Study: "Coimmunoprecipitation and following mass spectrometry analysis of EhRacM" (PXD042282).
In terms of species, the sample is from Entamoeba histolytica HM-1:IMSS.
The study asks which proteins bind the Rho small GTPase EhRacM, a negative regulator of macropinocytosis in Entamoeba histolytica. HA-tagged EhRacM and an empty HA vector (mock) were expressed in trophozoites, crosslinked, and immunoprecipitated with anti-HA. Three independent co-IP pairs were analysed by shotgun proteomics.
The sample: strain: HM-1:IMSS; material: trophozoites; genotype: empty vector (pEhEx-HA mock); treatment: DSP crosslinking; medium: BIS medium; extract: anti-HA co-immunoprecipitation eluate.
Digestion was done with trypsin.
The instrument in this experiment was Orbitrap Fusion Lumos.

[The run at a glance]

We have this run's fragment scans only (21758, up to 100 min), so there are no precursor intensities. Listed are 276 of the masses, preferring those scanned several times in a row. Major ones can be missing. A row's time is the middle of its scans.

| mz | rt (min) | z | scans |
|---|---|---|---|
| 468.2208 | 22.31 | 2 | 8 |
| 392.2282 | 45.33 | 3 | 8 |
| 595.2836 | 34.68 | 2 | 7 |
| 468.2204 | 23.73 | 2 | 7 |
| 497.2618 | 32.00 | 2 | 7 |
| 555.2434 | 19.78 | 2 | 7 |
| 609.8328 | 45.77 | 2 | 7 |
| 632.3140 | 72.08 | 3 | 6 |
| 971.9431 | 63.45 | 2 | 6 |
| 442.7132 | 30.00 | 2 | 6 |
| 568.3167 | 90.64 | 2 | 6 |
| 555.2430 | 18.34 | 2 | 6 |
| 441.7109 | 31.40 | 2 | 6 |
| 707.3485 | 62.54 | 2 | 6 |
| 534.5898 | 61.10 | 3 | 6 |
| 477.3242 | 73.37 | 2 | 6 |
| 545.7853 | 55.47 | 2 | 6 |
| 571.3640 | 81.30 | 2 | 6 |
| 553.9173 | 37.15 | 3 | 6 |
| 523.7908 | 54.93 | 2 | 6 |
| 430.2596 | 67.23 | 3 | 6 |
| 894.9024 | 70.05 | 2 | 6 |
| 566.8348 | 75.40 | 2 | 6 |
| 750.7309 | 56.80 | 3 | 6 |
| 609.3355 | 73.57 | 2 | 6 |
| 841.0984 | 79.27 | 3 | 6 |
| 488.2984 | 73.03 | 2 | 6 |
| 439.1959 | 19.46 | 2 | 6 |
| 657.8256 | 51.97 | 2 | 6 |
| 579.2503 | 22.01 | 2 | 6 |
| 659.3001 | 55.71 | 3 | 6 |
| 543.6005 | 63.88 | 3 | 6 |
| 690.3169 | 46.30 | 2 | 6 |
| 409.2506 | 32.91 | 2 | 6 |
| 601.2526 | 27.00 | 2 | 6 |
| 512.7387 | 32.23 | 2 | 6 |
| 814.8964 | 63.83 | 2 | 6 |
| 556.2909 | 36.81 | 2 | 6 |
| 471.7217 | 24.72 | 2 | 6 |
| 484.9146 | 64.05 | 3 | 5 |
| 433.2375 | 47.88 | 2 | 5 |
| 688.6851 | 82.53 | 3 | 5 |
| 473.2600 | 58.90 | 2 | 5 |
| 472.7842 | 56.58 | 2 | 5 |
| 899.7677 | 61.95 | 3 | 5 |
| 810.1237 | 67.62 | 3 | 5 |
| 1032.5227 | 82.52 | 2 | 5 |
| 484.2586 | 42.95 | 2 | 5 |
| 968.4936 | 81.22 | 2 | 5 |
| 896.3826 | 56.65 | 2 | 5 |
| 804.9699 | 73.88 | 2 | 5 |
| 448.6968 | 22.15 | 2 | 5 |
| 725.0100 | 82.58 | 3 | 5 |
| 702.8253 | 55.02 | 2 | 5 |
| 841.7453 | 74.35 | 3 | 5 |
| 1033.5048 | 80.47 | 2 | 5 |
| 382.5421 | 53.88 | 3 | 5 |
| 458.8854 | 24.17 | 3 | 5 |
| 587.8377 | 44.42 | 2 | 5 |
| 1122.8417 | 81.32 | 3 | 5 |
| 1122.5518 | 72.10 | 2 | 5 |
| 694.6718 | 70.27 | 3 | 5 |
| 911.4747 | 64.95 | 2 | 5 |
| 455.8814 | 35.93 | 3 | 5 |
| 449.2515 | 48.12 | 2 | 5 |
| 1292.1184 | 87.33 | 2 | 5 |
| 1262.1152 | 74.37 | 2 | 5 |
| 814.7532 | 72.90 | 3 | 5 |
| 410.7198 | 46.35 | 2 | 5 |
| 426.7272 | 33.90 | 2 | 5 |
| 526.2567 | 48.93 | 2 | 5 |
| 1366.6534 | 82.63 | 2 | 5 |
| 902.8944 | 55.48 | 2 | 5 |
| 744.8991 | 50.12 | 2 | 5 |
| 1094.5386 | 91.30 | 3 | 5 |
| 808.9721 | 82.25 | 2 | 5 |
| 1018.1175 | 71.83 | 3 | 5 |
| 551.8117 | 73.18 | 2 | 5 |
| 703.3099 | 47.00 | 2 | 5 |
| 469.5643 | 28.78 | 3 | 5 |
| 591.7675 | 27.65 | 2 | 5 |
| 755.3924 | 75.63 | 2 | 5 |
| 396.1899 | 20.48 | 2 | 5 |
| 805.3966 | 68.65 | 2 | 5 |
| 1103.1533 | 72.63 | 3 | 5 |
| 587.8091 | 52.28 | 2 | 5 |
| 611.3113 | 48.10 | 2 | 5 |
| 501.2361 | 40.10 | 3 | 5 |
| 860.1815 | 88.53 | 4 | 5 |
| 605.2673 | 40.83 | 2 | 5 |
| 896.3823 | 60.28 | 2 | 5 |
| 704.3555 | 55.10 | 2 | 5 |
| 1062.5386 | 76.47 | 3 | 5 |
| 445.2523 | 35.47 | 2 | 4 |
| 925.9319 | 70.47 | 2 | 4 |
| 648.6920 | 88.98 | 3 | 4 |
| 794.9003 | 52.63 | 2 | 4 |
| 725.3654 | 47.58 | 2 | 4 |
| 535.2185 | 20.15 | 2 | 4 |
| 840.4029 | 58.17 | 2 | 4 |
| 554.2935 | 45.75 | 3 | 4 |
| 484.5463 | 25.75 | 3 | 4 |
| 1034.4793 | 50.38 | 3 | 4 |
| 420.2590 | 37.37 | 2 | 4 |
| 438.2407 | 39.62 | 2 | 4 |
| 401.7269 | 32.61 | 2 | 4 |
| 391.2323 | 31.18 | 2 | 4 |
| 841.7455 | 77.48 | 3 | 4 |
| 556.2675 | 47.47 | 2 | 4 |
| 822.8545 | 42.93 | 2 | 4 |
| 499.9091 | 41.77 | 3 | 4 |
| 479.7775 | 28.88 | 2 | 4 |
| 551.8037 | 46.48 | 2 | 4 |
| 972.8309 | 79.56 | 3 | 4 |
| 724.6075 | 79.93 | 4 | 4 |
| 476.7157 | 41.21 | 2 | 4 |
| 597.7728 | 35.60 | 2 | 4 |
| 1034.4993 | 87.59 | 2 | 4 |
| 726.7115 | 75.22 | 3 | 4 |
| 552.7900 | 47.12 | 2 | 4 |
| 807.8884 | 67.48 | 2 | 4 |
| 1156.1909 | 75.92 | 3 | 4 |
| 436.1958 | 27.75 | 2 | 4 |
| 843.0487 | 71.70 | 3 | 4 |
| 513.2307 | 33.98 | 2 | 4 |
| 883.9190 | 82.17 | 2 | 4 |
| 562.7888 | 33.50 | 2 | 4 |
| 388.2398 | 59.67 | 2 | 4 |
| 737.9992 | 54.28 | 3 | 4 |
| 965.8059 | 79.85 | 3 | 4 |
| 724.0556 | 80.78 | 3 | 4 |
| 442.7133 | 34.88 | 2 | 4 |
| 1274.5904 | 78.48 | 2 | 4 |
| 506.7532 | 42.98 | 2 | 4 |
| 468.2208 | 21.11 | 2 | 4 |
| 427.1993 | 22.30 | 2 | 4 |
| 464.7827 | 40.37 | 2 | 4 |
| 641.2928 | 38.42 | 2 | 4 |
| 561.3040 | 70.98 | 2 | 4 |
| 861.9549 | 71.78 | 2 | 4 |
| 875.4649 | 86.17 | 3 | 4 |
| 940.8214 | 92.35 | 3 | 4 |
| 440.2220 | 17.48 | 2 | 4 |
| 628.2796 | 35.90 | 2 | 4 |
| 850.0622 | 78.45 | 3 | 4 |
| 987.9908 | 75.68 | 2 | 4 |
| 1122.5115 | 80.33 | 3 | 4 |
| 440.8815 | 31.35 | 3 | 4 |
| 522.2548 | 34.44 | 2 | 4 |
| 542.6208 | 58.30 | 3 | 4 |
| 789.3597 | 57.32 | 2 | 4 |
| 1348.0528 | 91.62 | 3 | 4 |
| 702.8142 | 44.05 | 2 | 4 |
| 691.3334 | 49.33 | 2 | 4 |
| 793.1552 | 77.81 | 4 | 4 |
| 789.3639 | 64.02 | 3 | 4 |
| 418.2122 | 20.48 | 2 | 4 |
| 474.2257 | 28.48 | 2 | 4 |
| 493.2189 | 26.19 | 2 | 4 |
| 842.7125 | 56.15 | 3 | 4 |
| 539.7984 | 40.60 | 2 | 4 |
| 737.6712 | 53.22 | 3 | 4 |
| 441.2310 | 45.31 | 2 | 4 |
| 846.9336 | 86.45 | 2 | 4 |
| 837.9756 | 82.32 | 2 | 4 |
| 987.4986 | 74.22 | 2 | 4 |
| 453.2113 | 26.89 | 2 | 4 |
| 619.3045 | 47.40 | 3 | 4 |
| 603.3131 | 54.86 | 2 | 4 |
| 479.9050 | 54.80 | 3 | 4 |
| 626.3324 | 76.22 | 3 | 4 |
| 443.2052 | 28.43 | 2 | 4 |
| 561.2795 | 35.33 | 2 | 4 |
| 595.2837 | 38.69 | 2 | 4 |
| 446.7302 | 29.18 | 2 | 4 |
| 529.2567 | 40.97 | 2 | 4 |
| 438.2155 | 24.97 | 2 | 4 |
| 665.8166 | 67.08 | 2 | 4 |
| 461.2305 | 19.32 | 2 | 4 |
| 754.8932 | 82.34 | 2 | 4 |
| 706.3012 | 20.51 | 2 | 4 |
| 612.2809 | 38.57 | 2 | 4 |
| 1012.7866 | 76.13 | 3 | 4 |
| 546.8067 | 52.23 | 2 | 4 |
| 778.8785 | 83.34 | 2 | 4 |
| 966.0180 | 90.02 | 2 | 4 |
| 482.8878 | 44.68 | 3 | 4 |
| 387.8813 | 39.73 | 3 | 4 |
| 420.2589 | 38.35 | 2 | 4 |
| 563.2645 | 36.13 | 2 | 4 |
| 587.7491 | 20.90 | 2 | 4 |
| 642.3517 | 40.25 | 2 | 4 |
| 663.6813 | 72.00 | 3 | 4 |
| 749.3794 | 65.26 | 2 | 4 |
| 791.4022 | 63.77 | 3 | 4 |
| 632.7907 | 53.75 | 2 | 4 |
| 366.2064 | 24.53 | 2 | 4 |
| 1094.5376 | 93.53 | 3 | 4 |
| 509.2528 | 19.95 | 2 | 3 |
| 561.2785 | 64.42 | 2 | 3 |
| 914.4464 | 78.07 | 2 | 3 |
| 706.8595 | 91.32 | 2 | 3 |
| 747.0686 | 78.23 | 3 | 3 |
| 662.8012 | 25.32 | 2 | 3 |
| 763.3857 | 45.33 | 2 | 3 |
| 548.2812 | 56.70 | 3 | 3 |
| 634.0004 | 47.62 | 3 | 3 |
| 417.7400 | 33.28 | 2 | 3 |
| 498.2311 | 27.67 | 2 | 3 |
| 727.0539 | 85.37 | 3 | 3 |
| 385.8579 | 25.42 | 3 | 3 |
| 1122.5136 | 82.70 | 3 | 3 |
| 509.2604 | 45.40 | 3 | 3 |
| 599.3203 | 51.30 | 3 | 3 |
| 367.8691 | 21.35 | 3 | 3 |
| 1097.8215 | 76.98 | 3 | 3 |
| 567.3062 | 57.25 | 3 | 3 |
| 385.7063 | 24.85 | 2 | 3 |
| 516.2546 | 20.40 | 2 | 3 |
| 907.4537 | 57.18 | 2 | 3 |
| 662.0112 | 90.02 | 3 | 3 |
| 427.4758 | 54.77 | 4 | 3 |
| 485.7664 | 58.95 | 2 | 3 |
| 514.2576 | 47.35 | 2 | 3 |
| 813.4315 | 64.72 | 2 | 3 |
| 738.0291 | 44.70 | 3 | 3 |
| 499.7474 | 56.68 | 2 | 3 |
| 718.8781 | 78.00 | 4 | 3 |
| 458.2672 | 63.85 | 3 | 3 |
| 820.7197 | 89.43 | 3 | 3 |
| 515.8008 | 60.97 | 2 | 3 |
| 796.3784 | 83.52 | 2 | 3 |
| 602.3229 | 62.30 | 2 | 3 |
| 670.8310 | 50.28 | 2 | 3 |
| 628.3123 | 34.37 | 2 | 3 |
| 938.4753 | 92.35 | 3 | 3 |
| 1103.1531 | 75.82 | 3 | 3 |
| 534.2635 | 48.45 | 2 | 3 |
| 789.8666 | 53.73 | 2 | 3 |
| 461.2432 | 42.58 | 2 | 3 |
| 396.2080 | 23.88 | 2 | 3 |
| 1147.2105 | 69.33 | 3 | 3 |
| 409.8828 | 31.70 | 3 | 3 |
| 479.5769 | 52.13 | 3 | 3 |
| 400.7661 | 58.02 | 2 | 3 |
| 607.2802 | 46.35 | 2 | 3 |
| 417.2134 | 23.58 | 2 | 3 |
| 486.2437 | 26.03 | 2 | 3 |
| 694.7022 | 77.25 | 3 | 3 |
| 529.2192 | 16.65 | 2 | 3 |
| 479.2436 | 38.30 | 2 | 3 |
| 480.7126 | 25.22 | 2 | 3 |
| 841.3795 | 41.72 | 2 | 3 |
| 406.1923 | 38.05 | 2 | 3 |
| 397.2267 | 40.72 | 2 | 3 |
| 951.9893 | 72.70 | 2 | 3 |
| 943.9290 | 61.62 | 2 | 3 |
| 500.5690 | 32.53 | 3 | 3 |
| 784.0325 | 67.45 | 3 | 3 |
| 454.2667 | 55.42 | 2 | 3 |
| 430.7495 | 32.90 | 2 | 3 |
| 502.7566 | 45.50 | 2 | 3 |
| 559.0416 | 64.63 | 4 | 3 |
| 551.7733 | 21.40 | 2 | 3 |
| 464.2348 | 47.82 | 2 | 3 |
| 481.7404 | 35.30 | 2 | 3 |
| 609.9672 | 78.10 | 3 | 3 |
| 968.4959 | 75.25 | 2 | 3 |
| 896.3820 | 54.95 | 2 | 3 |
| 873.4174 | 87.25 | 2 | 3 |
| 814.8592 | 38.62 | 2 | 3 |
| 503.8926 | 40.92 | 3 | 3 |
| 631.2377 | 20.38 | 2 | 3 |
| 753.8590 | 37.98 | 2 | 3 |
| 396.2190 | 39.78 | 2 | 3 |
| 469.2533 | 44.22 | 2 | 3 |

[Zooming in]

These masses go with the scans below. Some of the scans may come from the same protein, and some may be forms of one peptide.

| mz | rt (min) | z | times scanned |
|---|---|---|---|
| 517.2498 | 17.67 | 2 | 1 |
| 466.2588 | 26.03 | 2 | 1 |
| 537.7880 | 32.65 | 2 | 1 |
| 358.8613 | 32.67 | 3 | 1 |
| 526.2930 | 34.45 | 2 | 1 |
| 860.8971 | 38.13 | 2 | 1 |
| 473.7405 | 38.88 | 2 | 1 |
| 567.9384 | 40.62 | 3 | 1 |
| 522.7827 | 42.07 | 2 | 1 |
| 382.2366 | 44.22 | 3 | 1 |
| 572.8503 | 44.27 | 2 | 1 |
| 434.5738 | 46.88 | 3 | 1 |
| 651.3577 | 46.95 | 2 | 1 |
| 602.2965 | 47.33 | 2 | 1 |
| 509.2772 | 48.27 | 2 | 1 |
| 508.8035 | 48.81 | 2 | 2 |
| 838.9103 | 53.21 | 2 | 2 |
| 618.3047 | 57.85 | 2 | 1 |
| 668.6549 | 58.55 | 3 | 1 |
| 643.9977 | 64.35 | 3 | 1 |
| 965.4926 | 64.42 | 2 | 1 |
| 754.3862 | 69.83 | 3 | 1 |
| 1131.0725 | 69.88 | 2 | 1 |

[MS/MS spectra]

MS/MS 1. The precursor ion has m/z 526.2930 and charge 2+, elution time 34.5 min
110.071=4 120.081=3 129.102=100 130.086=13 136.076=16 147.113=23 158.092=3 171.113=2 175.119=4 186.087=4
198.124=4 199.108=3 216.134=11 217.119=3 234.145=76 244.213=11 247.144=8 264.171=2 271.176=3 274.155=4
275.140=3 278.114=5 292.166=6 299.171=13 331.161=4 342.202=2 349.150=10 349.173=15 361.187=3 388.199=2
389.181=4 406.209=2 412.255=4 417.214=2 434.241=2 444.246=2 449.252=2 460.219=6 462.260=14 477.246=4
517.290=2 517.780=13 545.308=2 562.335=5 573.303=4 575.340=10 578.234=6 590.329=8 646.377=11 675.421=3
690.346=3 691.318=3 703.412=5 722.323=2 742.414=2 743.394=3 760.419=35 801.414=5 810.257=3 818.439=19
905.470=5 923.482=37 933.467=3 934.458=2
Leading candidate: KYNALLDSK [99%]
Peak assignments:
129.10,y1-H2O
130.09,y1-NH3
136.08,immonium Y
147.11,y1
158.09,internal NA-CO
186.09,internal NA
216.13,y2-H2O
217.12,y2-NH3
234.15,y2
264.17,a2
274.16,b2-H2O
275.14,b2-NH3
278.11,internal YN
292.17,b2
299.17,internal NAL
331.16,y3-H2O
342.20,internal LLD
349.15,internal YNA
349.17,y3
388.20,b3-H2O
389.18,b3-NH3
406.21,b3
412.26,internal NALL
444.25,y4-H2O
449.25,a4
460.22,b4-NH3
462.26,y4
477.25,b4
517.29,precursor-H2O^2
517.78,precursor-NH3^2
562.34,a5
573.30,b5-NH3
575.34,y5
590.33,b5
646.38,y6
675.42,a6
703.41,b6
742.41,y7-H2O
743.39,y7-NH3
760.42,y7
801.41,b7-NH3
818.44,b7
905.47,b8
923.48,y8

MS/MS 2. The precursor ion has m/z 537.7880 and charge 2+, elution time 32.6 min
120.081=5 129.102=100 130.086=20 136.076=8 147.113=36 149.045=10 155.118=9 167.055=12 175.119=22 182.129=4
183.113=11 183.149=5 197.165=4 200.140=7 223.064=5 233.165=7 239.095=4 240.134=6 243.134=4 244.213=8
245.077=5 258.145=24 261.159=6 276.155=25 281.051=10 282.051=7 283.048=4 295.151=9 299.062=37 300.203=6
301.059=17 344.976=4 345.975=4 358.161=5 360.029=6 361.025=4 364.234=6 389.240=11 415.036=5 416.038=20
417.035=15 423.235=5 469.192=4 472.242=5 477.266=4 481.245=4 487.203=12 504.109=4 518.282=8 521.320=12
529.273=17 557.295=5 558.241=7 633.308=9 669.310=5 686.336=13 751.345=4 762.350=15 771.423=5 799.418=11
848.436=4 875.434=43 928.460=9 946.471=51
Leading candidate: KALEDEIEK [99%]
Peak assignments:
129.10,y1-H2O
130.09,y1-NH3
147.11,y1
182.13,b2-H2O
183.11,b2-NH3
200.14,b2
243.13,internal LE
245.08,internal ED
258.15,y2-H2O
276.16,y2
358.16,internal LED
389.24,y3
487.20,internal LEDE
518.28,y4
529.27,precursor-NH3^2
557.30,b5
633.31,y5
669.31,b6-NH3
686.34,b6
762.35,y6
771.42,a7
799.42,b7
875.43,y7
928.46,b8
946.47,y8

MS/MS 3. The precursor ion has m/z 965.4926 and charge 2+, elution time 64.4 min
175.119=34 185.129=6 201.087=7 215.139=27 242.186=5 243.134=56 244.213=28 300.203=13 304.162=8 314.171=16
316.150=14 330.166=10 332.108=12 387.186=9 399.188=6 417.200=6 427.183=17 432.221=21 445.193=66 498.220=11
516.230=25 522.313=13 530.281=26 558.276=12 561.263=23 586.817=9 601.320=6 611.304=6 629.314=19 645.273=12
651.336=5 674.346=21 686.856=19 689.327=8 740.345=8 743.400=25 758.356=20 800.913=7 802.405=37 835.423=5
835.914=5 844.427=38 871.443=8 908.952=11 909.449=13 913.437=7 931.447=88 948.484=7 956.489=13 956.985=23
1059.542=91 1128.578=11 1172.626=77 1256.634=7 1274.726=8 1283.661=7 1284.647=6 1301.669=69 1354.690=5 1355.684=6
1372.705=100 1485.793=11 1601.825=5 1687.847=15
Leading candidate: LESDIAELKEQLEQER [99%]
Peak assignments:
175.12,y1
185.13,internal IA
201.09,internal AE
215.14,a2
242.19,internal LK
243.13,b2
304.16,y2
314.17,internal IAE
316.15,internal SDI
330.17,b3
332.11,internal ESD
387.19,internal SDIA
417.20,a4
427.18,b4-H2O
432.22,y3
445.19,b4
530.28,a5
558.28,b5
561.26,y4
586.82,y9^2
601.32,a6
611.30,b6-H2O
629.31,b6
651.34,y10^2
674.35,y5
686.86,y11^2
740.35,b7-H2O
743.40,y12^2
758.36,b7
800.91,y13^2
802.41,y6
835.42,y14-H2O^2
835.91,y14-NH3^2
844.43,y14^2
871.44,b8
908.95,y15^2
909.45,y15^2 iso1
913.44,y7-H2O
931.45,y7
956.49,precursor-H2O^2
956.99,precursor-NH3^2
1059.54,y8
1128.58,b10
1172.63,y9
1256.63,b11
1283.66,y10-H2O
1284.65,y10-NH3
1301.67,y10
1354.69,y11-H2O
1355.68,y11-NH3
1372.71,y11
1485.79,y12
1687.85,y14

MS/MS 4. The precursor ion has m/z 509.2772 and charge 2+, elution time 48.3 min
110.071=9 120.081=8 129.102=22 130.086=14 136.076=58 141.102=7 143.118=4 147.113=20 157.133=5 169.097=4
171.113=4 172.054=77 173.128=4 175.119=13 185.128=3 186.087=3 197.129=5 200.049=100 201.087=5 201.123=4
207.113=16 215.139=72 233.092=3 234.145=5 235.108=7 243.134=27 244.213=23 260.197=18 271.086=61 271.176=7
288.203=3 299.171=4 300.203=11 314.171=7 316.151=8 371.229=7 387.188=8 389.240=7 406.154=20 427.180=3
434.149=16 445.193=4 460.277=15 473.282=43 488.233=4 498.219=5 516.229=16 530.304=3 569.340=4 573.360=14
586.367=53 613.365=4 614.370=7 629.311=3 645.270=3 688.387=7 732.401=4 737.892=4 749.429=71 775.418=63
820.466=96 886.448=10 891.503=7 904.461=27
Against scan 3, the neutral mass is about 912.43 Da lighter. Shared peaks include scan 3's b2, b4 and b6. Shifted by that mass: that scan's y8 to 147.11 (y1 here), y9 to 260.20 (y2 here), y10 to 389.24 (y3 here), y11 to 460.28 (y4 here), y12 to 573.36 (y5 here).
Leading candidate: LESDIAELK [99%]
Peak assignments:
129.10,y1-H2O
130.09,y1-NH3
147.11,y1
215.14,a2
243.13,b2
260.20,y2
314.17,internal IAE
316.15,internal SDI
371.23,y3-H2O
387.19,internal SDIA
389.24,y3
427.18,b4-H2O
445.19,b4
460.28,y4
573.36,y5
629.31,b6
688.39,y6
775.42,y7
886.45,y8-H2O
904.46,y8

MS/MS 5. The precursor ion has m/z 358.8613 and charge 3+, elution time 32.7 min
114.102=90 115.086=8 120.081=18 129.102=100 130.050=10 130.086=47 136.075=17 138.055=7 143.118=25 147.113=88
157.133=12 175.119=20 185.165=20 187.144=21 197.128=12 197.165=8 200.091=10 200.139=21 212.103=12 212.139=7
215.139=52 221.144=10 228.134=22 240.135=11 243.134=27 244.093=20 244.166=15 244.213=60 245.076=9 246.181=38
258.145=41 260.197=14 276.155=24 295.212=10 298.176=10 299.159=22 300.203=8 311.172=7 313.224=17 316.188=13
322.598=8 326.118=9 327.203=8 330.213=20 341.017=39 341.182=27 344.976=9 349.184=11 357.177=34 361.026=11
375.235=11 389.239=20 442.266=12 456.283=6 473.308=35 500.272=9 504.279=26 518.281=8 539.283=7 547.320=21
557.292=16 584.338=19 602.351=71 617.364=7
The same neutral mass as scan 2, in a different charge state and at about the same time. Shared peaks include scan 2's b2, b5, y1, y2, y3 and y4.
Leading candidate: KALEDEIEK [99%]
Peak assignments:
129.10,y1-H2O
130.09,y1-NH3
147.11,y1
200.14,b2
258.15,y2-H2O
276.16,y2
295.21,b3-H2O
313.22,b3
389.24,y3
442.27,b4
500.27,y4-H2O
518.28,y4
539.28,b5-H2O
557.29,b5

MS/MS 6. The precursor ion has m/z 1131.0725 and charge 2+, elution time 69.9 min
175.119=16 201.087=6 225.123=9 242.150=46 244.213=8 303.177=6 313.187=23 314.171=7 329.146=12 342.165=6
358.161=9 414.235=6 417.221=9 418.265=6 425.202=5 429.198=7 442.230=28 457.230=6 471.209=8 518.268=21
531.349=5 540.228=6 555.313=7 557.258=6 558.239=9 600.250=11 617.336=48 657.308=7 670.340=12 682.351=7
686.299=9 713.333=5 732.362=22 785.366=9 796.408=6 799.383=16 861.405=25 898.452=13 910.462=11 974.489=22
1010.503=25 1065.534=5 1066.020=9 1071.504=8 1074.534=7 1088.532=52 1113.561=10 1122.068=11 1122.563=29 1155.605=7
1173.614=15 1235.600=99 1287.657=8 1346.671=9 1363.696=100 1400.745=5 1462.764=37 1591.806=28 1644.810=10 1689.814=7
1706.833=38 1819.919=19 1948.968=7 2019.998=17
Leading candidate: IQAELDEVKFNLEDVTNQR [99%]
Peak assignments:
175.12,y1
201.09,internal AE
225.12,b2-NH3
242.15,b2
303.18,y2
313.19,b3
314.17,internal AEL
329.15,internal QAE
358.16,internal ELD
414.24,a4
417.22,y3
425.20,b4-NH3
429.20,internal AELD
442.23,b4
457.23,internal LDEV
518.27,y4
555.31,b5
617.34,y5
670.34,b6
682.35,y11^2
732.36,y6
796.41,y13^2
799.38,b7
861.41,y7
898.45,b8
910.46,y15^2
974.49,y8
1010.50,y17^2
1065.53,y18-H2O^2
1066.02,y18-NH3^2
1071.50,y9-NH3
1074.53,y18^2
1088.53,y9
1122.07,precursor-H2O^2
1122.56,precursor-NH3^2
1155.61,b10-H2O
1173.61,b10
1235.60,y10
1287.66,b11
1346.67,y11-NH3
1363.70,y11
1400.75,b12
1462.76,y12
1591.81,y13
1644.81,b14
1689.81,y14-NH3
1706.83,y14
1819.92,y15
1948.97,y16
2020.00,y17

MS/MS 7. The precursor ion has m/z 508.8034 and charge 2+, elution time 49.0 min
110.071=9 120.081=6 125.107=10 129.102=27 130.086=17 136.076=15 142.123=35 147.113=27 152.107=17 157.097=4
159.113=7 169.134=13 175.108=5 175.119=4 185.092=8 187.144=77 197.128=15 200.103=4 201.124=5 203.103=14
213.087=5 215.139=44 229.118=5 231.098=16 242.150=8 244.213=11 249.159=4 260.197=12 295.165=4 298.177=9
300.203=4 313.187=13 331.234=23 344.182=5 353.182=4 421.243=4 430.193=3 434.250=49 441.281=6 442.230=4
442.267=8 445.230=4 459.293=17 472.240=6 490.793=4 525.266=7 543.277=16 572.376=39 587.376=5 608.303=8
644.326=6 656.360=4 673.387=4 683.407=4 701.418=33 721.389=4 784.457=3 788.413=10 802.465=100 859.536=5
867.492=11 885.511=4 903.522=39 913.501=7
Leading candidate: LTTEIQALK [99%]
Peak assignments:
129.10,y1-H2O
130.09,y1-NH3
147.11,y1
175.11,internal TT-CO
185.09,internal TT-H2O
187.14,a2
197.13,b2-H2O
200.10,internal QA
203.10,internal TT
213.09,internal TE-H2O
215.14,b2
231.10,internal TE
242.15,internal IQ
260.20,y2
298.18,b3-H2O
313.19,internal IQA
331.23,y3
344.18,internal TEI
441.28,y4-H2O
442.23,internal EIQA
442.27,y4-NH3
445.23,b4
459.29,y4
472.24,internal TEIQ
572.38,y5
683.41,y6-H2O
701.42,y6
784.46,y7-H2O
802.47,y7
885.51,y8-H2O
903.52,y8

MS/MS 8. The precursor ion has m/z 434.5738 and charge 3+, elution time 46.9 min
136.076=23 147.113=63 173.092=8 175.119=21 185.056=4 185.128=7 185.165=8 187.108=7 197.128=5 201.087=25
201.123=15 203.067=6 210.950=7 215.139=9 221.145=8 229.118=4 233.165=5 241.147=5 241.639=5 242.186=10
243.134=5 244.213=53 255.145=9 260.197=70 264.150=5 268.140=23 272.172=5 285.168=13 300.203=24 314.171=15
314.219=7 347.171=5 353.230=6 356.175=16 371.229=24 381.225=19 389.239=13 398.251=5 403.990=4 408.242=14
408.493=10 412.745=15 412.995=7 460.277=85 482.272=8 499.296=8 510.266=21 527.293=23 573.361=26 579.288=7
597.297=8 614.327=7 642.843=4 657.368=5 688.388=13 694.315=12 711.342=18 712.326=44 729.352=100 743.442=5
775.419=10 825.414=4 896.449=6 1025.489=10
Relative to scan 4, the neutral mass is about 284.16 Da heavier. Shared peaks include that scan's y1, y2, y3, y4, y5, y6 and y7. Moved by the same mass: scan 4's b2 to 527.29 (b4 here), b4 to 729.35 (b6 here).
Leading candidate: QRLESDIAELK [99%]
Peak assignments:
147.11,y1
173.09,internal AE-CO
185.06,internal SD-H2O
185.13,internal IA
201.09,internal AE
201.12,internal DI-CO
203.07,internal SD
215.14,internal LE-CO
229.12,internal DI
242.19,y2-H2O
243.13,internal LE
255.15,b4-H2O^2
260.20,y2
264.15,b4^2
268.14,b2-NH3
285.17,b2
314.17,internal IAE
356.18,b6-H2O^2
371.23,y3-H2O
381.23,b3-NH3
389.24,y3
398.25,b3
460.28,y4
499.30,a4
510.27,b4-NH3
527.29,b4
573.36,y5
597.30,b5-NH3
614.33,b5
688.39,y6
711.34,b6-H2O
712.33,b6-NH3
729.35,b6
775.42,y7
825.41,b7-NH3
896.45,b8-NH3
1025.49,b9-NH3

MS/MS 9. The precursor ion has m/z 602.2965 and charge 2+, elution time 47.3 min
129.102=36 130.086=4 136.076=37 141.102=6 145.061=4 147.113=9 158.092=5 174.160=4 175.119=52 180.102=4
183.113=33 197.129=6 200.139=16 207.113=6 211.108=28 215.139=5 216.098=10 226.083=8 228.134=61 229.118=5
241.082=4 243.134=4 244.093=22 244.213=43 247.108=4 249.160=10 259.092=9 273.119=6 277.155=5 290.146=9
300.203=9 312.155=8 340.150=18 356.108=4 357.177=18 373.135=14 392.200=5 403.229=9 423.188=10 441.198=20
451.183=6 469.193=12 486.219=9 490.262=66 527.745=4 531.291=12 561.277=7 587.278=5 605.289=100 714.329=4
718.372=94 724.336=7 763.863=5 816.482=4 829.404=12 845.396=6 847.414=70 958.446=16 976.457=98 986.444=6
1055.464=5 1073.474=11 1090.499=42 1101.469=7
Leading candidate: LNEEIDSLDR [99%]
Peak assignments:
158.09,y1-NH3
175.12,y1
200.14,a2
211.11,b2-NH3
215.14,internal EI-CO
216.10,internal NE-CO
226.08,internal NE-H2O
228.13,b2
229.12,internal ID
241.08,internal EE-H2O
243.13,internal EI
244.09,internal NE
259.09,internal EE
273.12,y2-NH3
290.15,y2
340.15,b3-NH3
357.18,b3
373.14,internal NEE
403.23,y3
469.19,b4-NH3
486.22,b4
490.26,y4
587.28,y5-H2O
605.29,y5
714.33,b6
718.37,y6
829.40,y7-H2O
847.41,y7
958.45,y8-H2O
976.46,y8
1073.47,y9-NH3
1090.50,y9

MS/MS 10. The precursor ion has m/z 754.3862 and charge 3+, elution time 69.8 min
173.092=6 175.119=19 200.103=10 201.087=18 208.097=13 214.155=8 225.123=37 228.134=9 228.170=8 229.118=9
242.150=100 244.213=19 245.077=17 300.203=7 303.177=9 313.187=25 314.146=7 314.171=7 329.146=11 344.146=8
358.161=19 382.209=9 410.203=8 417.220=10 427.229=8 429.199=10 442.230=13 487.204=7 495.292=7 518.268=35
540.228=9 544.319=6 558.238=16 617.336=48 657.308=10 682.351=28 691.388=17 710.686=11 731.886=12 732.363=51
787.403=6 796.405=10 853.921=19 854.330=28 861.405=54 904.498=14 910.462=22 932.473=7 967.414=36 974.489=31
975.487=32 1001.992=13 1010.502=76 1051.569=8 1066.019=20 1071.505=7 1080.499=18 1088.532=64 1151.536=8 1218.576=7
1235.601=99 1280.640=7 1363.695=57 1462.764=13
Same neutral mass as scan 6, at another charge and at about the same time. Recurring here: scan 6's y9, y10, y11, y11^2, y12, y13^2, y15^2 and y17^2.
Leading candidate: IQAELDEVKFNLEDVTNQR [99%]
Peak assignments:
173.09,internal AE-CO
175.12,y1
200.10,internal QA
201.09,internal AE
214.16,a2
225.12,b2-NH3
228.13,internal NL
228.17,internal VK
229.12,internal LD
242.15,b2
245.08,internal DE
303.18,y2
313.19,b3
314.17,internal AEL
329.15,internal QAE
344.15,internal DEV
358.16,internal ELD
417.22,y3
429.20,internal AELD
442.23,b4
487.20,internal ELDE
518.27,y4
617.34,y5
682.35,y11^2
731.89,y12^2
732.36,y6
787.40,y13-H2O^2
796.41,y13^2
853.92,y14^2
861.41,y7
910.46,y15^2
974.49,y8
975.49,y8 iso1
1001.99,y17-NH3^2
1010.50,y17^2
1066.02,y18-NH3^2
1071.51,y9-NH3
1088.53,y9
1218.58,y10-NH3
1235.60,y10
1363.70,y11
1462.76,y12

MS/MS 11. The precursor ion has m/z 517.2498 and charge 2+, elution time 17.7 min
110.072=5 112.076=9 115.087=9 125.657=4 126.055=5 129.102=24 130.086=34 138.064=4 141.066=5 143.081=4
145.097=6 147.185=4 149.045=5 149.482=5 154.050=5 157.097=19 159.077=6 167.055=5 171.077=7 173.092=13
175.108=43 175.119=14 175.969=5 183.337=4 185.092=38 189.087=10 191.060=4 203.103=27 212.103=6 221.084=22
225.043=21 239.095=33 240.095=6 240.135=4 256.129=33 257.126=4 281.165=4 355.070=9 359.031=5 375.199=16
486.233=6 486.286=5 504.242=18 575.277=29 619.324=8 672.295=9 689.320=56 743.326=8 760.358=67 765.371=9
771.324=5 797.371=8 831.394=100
Leading candidate: TTAANAEAER [99%]
Peak assignments:
115.09,internal AA-CO
143.08,internal AA
145.10,internal TA-CO
173.09,internal TA
175.11,a2
175.12,y1
185.09,b2-H2O
203.10,b2
256.13,b3-H2O
257.13,internal AAN
375.20,y3
486.23,y4-H2O
504.24,y4
575.28,y5
672.30,y6-NH3
689.32,y6
743.33,y7-NH3
760.36,y7
831.39,y8

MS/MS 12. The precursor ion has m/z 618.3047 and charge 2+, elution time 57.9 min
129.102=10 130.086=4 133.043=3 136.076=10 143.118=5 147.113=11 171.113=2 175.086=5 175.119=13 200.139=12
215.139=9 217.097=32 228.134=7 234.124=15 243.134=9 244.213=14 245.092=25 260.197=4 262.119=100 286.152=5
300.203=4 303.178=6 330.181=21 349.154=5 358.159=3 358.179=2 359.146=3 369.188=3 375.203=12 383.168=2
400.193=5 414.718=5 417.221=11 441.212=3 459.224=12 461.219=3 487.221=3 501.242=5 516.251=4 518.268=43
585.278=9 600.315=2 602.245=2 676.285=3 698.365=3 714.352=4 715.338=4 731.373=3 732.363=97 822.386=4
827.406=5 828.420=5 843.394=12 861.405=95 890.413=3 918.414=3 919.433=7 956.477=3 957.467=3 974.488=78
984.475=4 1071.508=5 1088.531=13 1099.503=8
Relative to scan 6, this peptide measures about 1025.54 Da lighter. Recurring here: scan 6's y1, y2, y3, y4, y6, y7, y8 and y9. Shifted by that mass: that scan's b11 to 262.12 (b2 here), b12 to 375.20 (b3 here).
Leading candidate: FNLEDVTNQR [99%]
Peak assignments:
175.12,y1
200.14,internal NL-CO
215.14,internal LE-CO
228.13,internal NL
234.12,a2
243.13,internal LE
245.09,b2-NH3
262.12,b2
286.15,y2-NH3
303.18,y2
358.16,internal LED
358.18,b3-NH3
375.20,b3
400.19,y3-NH3
417.22,y3
487.22,b4-NH3
501.24,y4-NH3
518.27,y4
600.32,y5-NH3
602.25,b5-NH3
714.35,y6-H2O
715.34,y6-NH3
732.36,y6
843.39,y7-H2O
861.41,y7
956.48,y8-H2O
957.47,y8-NH3
974.49,y8
1071.51,y9-NH3
1088.53,y9

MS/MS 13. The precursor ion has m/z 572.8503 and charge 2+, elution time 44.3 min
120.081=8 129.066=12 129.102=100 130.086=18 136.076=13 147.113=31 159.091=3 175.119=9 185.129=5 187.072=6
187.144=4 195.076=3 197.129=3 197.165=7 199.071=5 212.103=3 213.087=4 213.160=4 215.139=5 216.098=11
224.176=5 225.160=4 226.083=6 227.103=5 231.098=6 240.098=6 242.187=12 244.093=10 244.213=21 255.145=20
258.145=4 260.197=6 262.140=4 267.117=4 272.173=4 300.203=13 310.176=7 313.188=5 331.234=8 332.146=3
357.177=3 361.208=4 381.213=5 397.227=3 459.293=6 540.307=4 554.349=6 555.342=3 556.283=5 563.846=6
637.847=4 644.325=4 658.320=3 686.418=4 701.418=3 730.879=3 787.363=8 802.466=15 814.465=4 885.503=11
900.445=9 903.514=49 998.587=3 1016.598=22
Compared with scan 7, this peptide measures about 128.09 Da heavier. Shared peaks include scan 7's y1, y2, y3, y4, y6, y7 and y8.
Leading candidate: KLTTEIQALK [99%]
Peak assignments:
129.10,y1-H2O
130.09,y1-NH3
147.11,y1
224.18,b2-H2O
225.16,b2-NH3
242.19,b2
260.20,y2
313.19,internal IQA
331.23,y3
332.15,internal TTE
459.29,y4
563.85,precursor-H2O^2
701.42,y6
802.47,y7
814.47,b7
885.50,b8
903.51,y8
998.59,b9
1016.60,y9
Likely also present: NELENYAYK (2+), giving b2 244.09, y2 310.18, b3 357.18, y3 381.21, y5 658.32, y6 787.36, y7 900.45

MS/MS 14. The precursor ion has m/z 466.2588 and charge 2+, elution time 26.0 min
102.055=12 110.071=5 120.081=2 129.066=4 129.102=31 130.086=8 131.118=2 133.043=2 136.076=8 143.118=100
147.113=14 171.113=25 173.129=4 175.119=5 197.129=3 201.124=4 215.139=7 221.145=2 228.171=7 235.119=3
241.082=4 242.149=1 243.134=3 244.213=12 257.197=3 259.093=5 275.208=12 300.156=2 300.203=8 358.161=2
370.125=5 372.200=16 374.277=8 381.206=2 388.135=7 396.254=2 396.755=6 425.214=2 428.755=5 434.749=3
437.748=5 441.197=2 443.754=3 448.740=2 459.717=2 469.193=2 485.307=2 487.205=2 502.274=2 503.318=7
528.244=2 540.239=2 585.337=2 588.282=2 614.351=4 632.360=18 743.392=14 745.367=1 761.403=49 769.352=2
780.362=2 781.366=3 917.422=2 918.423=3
Leading candidate: GLEEEVKK [99%]
Peak assignments:
102.06,immonium E
129.10,y1-H2O
130.09,y1-NH3
143.12,a2
147.11,y1
171.11,b2
215.14,internal LE-CO
228.17,internal VK
241.08,internal EE-H2O
243.13,internal LE
257.20,y2-H2O
259.09,internal EE
275.21,y2
300.16,b3
358.16,internal EEV
370.13,internal EEE-H2O
372.20,y6-H2O^2
374.28,y3
381.21,y6^2
388.14,internal EEE
437.75,y7^2
485.31,y4-H2O
487.21,internal EEEV
503.32,y4
614.35,y5-H2O
632.36,y5
743.39,y6-H2O
761.40,y6

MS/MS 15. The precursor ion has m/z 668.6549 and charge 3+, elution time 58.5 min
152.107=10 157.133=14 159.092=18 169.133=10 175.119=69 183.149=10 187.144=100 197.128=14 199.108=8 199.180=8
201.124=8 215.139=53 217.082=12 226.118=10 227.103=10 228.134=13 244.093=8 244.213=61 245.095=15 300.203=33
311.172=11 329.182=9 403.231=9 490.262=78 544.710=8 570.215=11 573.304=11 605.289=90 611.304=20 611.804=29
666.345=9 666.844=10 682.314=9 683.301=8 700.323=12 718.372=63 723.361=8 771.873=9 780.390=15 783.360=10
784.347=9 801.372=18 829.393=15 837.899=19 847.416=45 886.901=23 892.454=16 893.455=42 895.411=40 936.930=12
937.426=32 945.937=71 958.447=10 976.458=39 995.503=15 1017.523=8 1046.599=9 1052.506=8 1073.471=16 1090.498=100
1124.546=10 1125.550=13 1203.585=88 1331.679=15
Against scan 9, this peptide measures about 800.36 Da heavier. Shared peaks include that scan's y1, y3, y4, y5, y6, y7, y8 and y9.
Leading candidate: ITDDNNKLNEEIDSLDR [99%]
Peak assignments:
175.12,y1
187.14,a2
197.13,b2-H2O
201.12,internal SL
215.14,b2
217.08,internal TD
228.13,internal LN
244.09,internal NE
403.23,y3
490.26,y4
605.29,y5
666.35,y11^2
666.84,y11^2 iso1
718.37,y6
723.36,y12^2
771.87,y13-NH3^2
780.39,y13^2
783.36,b7-H2O
784.35,b7-NH3
801.37,b7
837.90,y14^2
847.42,y7
886.90,y15-NH3^2
895.41,y15^2
936.93,y16-H2O^2
937.43,y16-NH3^2
945.94,y16^2
958.45,y8-H2O
976.46,y8
1073.47,y9-NH3
1090.50,y9
1203.59,y10
1331.68,y11

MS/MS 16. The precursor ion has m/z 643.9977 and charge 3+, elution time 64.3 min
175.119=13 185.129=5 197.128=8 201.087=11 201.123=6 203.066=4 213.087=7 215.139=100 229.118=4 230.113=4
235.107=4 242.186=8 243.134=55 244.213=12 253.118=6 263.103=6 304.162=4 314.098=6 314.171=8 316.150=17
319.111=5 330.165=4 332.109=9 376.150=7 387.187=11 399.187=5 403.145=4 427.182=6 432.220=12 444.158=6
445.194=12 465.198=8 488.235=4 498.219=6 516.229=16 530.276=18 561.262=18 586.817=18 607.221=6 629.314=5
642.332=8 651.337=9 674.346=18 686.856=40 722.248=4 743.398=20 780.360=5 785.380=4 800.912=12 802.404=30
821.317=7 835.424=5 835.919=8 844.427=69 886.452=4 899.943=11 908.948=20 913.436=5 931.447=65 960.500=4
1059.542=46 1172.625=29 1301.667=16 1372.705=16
Same neutral mass as scan 3, at another charge and at about the same time. Recurring here: that scan's y10, y10^2, y11, y11^2, y12^2, y13^2, y14^2 and y15^2.
Leading candidate: LESDIAELKEQLEQER [99%]
Peak assignments:
175.12,y1
185.13,internal IA
201.09,internal AE
201.12,internal DI-CO
203.07,internal SD
215.14,a2
229.12,internal DI
242.19,internal LK
243.13,b2
304.16,y2
314.10,internal ESD-H2O
314.17,internal IAE
316.15,internal SDI
330.17,b3
332.11,internal ESD
387.19,internal SDIA
427.18,b4-H2O
432.22,y3
445.19,b4
530.28,y8^2
561.26,y4
586.82,y9^2
629.31,b6
642.33,y10-H2O^2
651.34,y10^2
674.35,y5
686.86,y11^2
743.40,y12^2
785.38,y6-NH3
800.91,y13^2
802.40,y6
835.42,y14-H2O^2
835.92,y14-NH3^2
844.43,y14^2
899.94,y15-H2O^2
908.95,y15^2
913.44,y7-H2O
931.45,y7
1059.54,y8
1172.63,y9
1301.67,y10
1372.71,y11

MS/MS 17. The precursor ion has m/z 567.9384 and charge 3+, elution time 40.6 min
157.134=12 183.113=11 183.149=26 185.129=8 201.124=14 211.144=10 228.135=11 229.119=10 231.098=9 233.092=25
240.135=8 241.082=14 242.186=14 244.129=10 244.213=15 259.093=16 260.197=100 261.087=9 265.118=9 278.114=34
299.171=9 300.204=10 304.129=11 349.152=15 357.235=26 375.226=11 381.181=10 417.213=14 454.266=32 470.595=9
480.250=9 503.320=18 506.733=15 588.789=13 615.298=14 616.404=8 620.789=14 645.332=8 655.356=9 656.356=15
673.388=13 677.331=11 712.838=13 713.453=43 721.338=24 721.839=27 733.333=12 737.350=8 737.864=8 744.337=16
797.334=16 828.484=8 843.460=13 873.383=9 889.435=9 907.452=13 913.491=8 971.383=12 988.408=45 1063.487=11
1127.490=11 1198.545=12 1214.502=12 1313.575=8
Leading candidate: YNALLDSKDSDVSM(ox)K [99%]
Peak assignments:
261.09,b2-NH3
278.11,b2
349.15,b3
381.18,y3
480.25,y4
506.73,y9^2
588.79,y11-CH4SO^2
620.79,y11^2
645.33,y12-CH4SO^2
677.33,y12^2
733.33,y7-CH4SO
797.33,y7
1063.49,y10-CH4SO
1127.49,y10

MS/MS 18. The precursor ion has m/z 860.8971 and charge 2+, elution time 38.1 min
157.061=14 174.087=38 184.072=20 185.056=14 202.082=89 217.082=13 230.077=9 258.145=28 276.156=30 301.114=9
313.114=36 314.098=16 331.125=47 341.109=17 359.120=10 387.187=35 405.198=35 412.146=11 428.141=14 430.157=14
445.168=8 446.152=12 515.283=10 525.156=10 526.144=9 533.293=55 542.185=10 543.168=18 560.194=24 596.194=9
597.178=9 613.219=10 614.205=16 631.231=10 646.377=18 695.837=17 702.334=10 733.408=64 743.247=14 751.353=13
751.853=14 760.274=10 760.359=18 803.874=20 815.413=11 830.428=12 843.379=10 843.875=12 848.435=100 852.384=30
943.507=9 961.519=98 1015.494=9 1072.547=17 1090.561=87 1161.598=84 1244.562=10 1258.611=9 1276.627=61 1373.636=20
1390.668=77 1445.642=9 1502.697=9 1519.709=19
Leading candidate: NSENDAEIDSLKEEK [99%]
Peak assignments:
174.09,a2
184.07,b2-H2O
185.06,b2-NH3
202.08,b2
217.08,internal SE
230.08,internal ND
258.15,y2-H2O
276.16,y2
301.11,internal NDA
313.11,b3-H2O
314.10,b3-NH3
331.13,b3
341.11,internal END-H2O
359.12,internal END
387.19,y3-H2O
405.20,y3
428.14,b4-NH3
430.16,internal ENDA
445.17,b4
446.15,internal SEND
515.28,y4-H2O
533.29,y4
542.19,b5-H2O
543.17,b5-NH3
560.19,b5
613.22,b6-H2O
614.21,b6-NH3
631.23,b6
646.38,y5
695.84,y12^2
733.41,y6
743.25,b7-NH3
751.35,y13-H2O^2
751.85,y13-NH3^2
760.27,b7
760.36,y13^2
803.87,y14^2
830.43,y7-H2O
848.44,y7
852.38,precursor-NH3^2
943.51,y8-H2O
961.52,y8
1072.55,y9-H2O
1090.56,y9
1161.60,y10
1258.61,y11-H2O
1276.63,y11
1373.64,y12-NH3
1390.67,y12
1445.64,b13
1502.70,y13-NH3
1519.71,y13

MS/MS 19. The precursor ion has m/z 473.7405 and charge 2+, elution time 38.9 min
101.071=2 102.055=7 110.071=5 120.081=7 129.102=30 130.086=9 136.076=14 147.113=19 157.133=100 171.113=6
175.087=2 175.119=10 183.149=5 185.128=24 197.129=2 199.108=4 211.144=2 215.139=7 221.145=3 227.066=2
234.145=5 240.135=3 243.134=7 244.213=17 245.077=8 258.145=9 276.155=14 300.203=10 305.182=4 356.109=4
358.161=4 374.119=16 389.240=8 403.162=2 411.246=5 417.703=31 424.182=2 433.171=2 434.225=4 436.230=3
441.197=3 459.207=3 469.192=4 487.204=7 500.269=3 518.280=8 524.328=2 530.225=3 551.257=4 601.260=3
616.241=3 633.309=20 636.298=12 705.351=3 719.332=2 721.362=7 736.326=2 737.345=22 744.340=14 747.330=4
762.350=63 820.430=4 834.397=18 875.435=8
Compared with scan 2, the neutral mass is about 128.10 Da lighter. Recurring here: that scan's y1, y2, y3, y4, y5, y6 and y7.
Leading candidate: ALEDEIEK [99%]
Peak assignments:
102.06,immonium E
129.10,y1-H2O
130.09,y1-NH3
147.11,y1
157.13,a2
185.13,b2
215.14,internal LE-CO
227.07,internal ED-H2O
243.13,internal LE
245.08,internal ED
258.15,y2-H2O
276.16,y2
356.11,internal EDE-H2O
358.16,internal LED
374.12,internal EDE
389.24,y3
487.20,internal LEDE
500.27,y4-H2O
518.28,y4
633.31,y5
744.34,y6-H2O
762.35,y6
875.44,y7

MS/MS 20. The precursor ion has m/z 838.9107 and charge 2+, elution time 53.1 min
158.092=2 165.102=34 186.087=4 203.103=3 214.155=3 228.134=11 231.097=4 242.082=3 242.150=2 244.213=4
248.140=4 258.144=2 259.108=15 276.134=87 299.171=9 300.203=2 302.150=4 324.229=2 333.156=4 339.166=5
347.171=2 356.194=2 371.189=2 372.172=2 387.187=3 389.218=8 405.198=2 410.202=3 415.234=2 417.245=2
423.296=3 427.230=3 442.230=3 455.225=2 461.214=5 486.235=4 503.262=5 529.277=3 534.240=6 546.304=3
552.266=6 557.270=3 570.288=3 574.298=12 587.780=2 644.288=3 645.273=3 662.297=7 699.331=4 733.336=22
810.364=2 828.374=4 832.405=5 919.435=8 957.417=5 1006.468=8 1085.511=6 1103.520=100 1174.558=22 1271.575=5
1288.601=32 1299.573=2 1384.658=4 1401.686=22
Leading candidate: FQINAPSSVAQEEEK [99%]
Peak assignments:
158.09,internal NA-CO
186.09,internal NA
214.16,internal QI-CO
228.13,internal IN
242.15,internal QI
248.14,a2
258.14,y2-H2O
259.11,b2-NH3
276.13,b2
299.17,internal INA
356.19,internal QIN
371.19,internal PSSV
387.19,y3-H2O
389.22,b3
405.20,y3
427.23,internal QINA
442.23,internal PSSVA
486.24,b4-NH3
503.26,b4
534.24,y4
546.30,a5
552.27,y10^2
557.27,b5-NH3
570.29,internal PSSVAQ
574.30,b5
587.78,y11^2
644.29,y5-H2O
645.27,y5-NH3
662.30,y5
733.34,y6
832.41,y7
919.44,y8
1006.47,y9
1085.51,y10-H2O
1103.52,y10
1174.56,y11
1271.58,y12-NH3
1288.60,y12

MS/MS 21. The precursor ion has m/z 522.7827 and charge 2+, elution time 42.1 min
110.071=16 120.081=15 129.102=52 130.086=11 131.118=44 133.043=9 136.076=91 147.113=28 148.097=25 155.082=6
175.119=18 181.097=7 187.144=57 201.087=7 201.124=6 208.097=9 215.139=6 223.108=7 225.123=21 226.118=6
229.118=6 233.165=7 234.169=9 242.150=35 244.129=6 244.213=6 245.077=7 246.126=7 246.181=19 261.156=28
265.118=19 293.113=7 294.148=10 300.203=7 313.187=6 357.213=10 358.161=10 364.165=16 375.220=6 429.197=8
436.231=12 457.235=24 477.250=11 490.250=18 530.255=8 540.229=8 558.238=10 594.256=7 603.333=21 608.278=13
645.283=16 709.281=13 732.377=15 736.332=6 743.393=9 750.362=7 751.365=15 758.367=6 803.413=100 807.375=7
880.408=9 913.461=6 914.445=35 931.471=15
Compared with scan 6, the neutral mass is about 1216.58 Da lighter. The peaks in common include scan 6's b2 and b3. Moved by the same mass: scan 6's y11 to 147.11 (y1 here), y12 to 246.18 (y2 here), y13 to 375.22 (y3 here), y14 to 490.25 (y4 here), y15 to 603.33 (y5 here).
Leading candidate: IQAELDEVK [99%]
Peak assignments:
129.10,y1-H2O
130.09,y1-NH3
147.11,y1
225.12,b2-NH3
242.15,b2
246.18,y2
313.19,b3
357.21,y3-H2O
358.16,internal ELD
375.22,y3
429.20,internal AELD
457.24,y8-H2O^2
490.25,y4
603.33,y5
732.38,y6
803.41,y7
913.46,y8-H2O
914.45,y8-NH3
931.47,y8
Likely also present: YEC(cam)IIGC(cam)K (2+), giving b2 293.11, y3 364.17, y4 477.25, b6 736.33, y6 750.36

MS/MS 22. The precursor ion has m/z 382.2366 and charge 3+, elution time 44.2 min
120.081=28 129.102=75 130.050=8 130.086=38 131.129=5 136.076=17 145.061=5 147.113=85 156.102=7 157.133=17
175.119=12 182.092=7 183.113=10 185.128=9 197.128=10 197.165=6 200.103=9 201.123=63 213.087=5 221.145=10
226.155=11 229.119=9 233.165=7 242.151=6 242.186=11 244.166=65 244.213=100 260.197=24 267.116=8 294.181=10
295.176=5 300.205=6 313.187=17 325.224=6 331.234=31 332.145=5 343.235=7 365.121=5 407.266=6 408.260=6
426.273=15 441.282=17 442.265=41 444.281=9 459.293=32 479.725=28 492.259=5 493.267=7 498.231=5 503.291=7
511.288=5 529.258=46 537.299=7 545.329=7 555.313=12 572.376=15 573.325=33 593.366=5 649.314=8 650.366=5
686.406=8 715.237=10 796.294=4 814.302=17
Same neutral mass as scan 13, at another charge and at about the same time. The peaks in common include that scan's b2, y1, y2, y3 and y4.
Leading candidate: KLTTEIQALK [99%]
Peak assignments:
129.10,y1-H2O
130.09,y1-NH3
147.11,y1
242.19,b2
260.20,y2
313.19,internal IQA
325.22,b3-H2O
331.23,y3
332.15,internal TTE
343.24,b3
426.27,b4-H2O
441.28,y4-H2O
442.27,y4-NH3
444.28,b4
459.29,y4
545.33,a5
555.31,b5-H2O
572.38,y5
573.33,b5
686.41,b6

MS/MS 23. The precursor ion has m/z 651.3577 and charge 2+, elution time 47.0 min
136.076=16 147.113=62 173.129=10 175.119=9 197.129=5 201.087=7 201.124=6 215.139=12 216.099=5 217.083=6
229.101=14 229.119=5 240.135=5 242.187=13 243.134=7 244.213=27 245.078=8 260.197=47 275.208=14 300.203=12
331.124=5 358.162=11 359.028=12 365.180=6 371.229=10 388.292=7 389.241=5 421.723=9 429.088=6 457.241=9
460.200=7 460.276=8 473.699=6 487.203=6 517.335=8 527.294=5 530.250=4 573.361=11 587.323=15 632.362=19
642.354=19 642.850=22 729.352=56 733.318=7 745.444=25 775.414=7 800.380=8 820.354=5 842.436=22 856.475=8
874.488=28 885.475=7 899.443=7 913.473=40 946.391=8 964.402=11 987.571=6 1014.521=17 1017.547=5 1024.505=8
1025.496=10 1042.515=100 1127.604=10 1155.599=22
Same neutral mass as scan 8, at another charge and at about the same time. The peaks in common include scan 8's b4, b6, y1, y2, y3, y4, y5 and y7.
Leading candidate: QRLESDIAELK [99%]
Peak assignments:
147.11,y1
201.09,internal AE
201.12,internal DI-CO
215.14,internal LE-CO
217.08,internal ES
229.12,internal DI
242.19,y2-H2O
243.13,internal LE
260.20,y2
365.18,b6^2
371.23,y3-H2O
389.24,y3
421.72,b7^2
457.24,b8^2
460.28,y4
527.29,b4
573.36,y5
587.32,y10^2
642.35,precursor-H2O^2
642.85,precursor-NH3^2
729.35,b6
775.41,y7
842.44,b7
885.48,a8
913.47,b8
1014.52,a9
1017.55,y9
1024.51,b9-H2O
1025.50,b9-NH3
1042.52,b9
1127.60,a10
1155.60,b10

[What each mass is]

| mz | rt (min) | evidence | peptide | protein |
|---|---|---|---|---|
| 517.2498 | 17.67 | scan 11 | TTAANAEAER | Myosin heavy chain (C4LU72) |
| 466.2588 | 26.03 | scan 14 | GLEEEVKK | Myosin heavy chain (C4LU72) |
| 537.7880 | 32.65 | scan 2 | KALEDEIEK | Myosin heavy chain (C4LU72) |
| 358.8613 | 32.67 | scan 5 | KALEDEIEK | Myosin heavy chain (C4LU72) |
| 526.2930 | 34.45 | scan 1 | KYNALLDSK | Myosin heavy chain (C4LU72) |
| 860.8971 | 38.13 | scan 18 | NSENDAEIDSLKEEK | Myosin heavy chain (C4LU72) |
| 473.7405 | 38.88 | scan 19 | ALEDEIEK | Myosin heavy chain (C4LU72) |
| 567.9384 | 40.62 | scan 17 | YNALLDSKDSDVSM(ox)K | Myosin heavy chain (C4LU72) |
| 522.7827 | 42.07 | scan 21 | IQAELDEVK | Myosin heavy chain (C4LU72) |
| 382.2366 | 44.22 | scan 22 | KLTTEIQALK | Myosin heavy chain (C4LU72) |
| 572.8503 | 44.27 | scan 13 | KLTTEIQALK | Myosin heavy chain (C4LU72) |
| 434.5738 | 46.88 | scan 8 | QRLESDIAELK | Myosin heavy chain (C4LU72) |
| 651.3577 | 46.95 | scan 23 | QRLESDIAELK | Myosin heavy chain (C4LU72) |
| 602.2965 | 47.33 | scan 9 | LNEEIDSLDR | Myosin heavy chain (C4LU72) |
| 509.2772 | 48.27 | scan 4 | LESDIAELK | Myosin heavy chain (C4LU72) |
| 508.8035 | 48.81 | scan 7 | LTTEIQALK | Myosin heavy chain (C4LU72) |
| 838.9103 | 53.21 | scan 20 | FQINAPSSVAQEEEK | Myosin heavy chain (C4LU72) |
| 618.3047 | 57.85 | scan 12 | FNLEDVTNQR | Myosin heavy chain (C4LU72) |
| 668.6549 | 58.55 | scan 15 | ITDDNNKLNEEIDSLDR | Myosin heavy chain (C4LU72) |
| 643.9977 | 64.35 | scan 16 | LESDIAELKEQLEQER | Myosin heavy chain (C4LU72) |
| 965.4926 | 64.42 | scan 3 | LESDIAELKEQLEQER | Myosin heavy chain (C4LU72) |
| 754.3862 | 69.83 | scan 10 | IQAELDEVKFNLEDVTNQR | Myosin heavy chain (C4LU72) |
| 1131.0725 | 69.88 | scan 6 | IQAELDEVKFNLEDVTNQR | Myosin heavy chain (C4LU72) |

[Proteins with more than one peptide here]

- Scans 1, 2, 3, 4, 5, 6, 7, 8, 9, 10, 11, 12, 13, 14, 15, 16, 17, 18, 19, 20, 21, 22 and 23: 18 peptides of Myosin heavy chain (EHI_110180, C4LU72). These scans cover residues 1658-1717, 1720-1738 and 1745-1801 of its 2151 residues.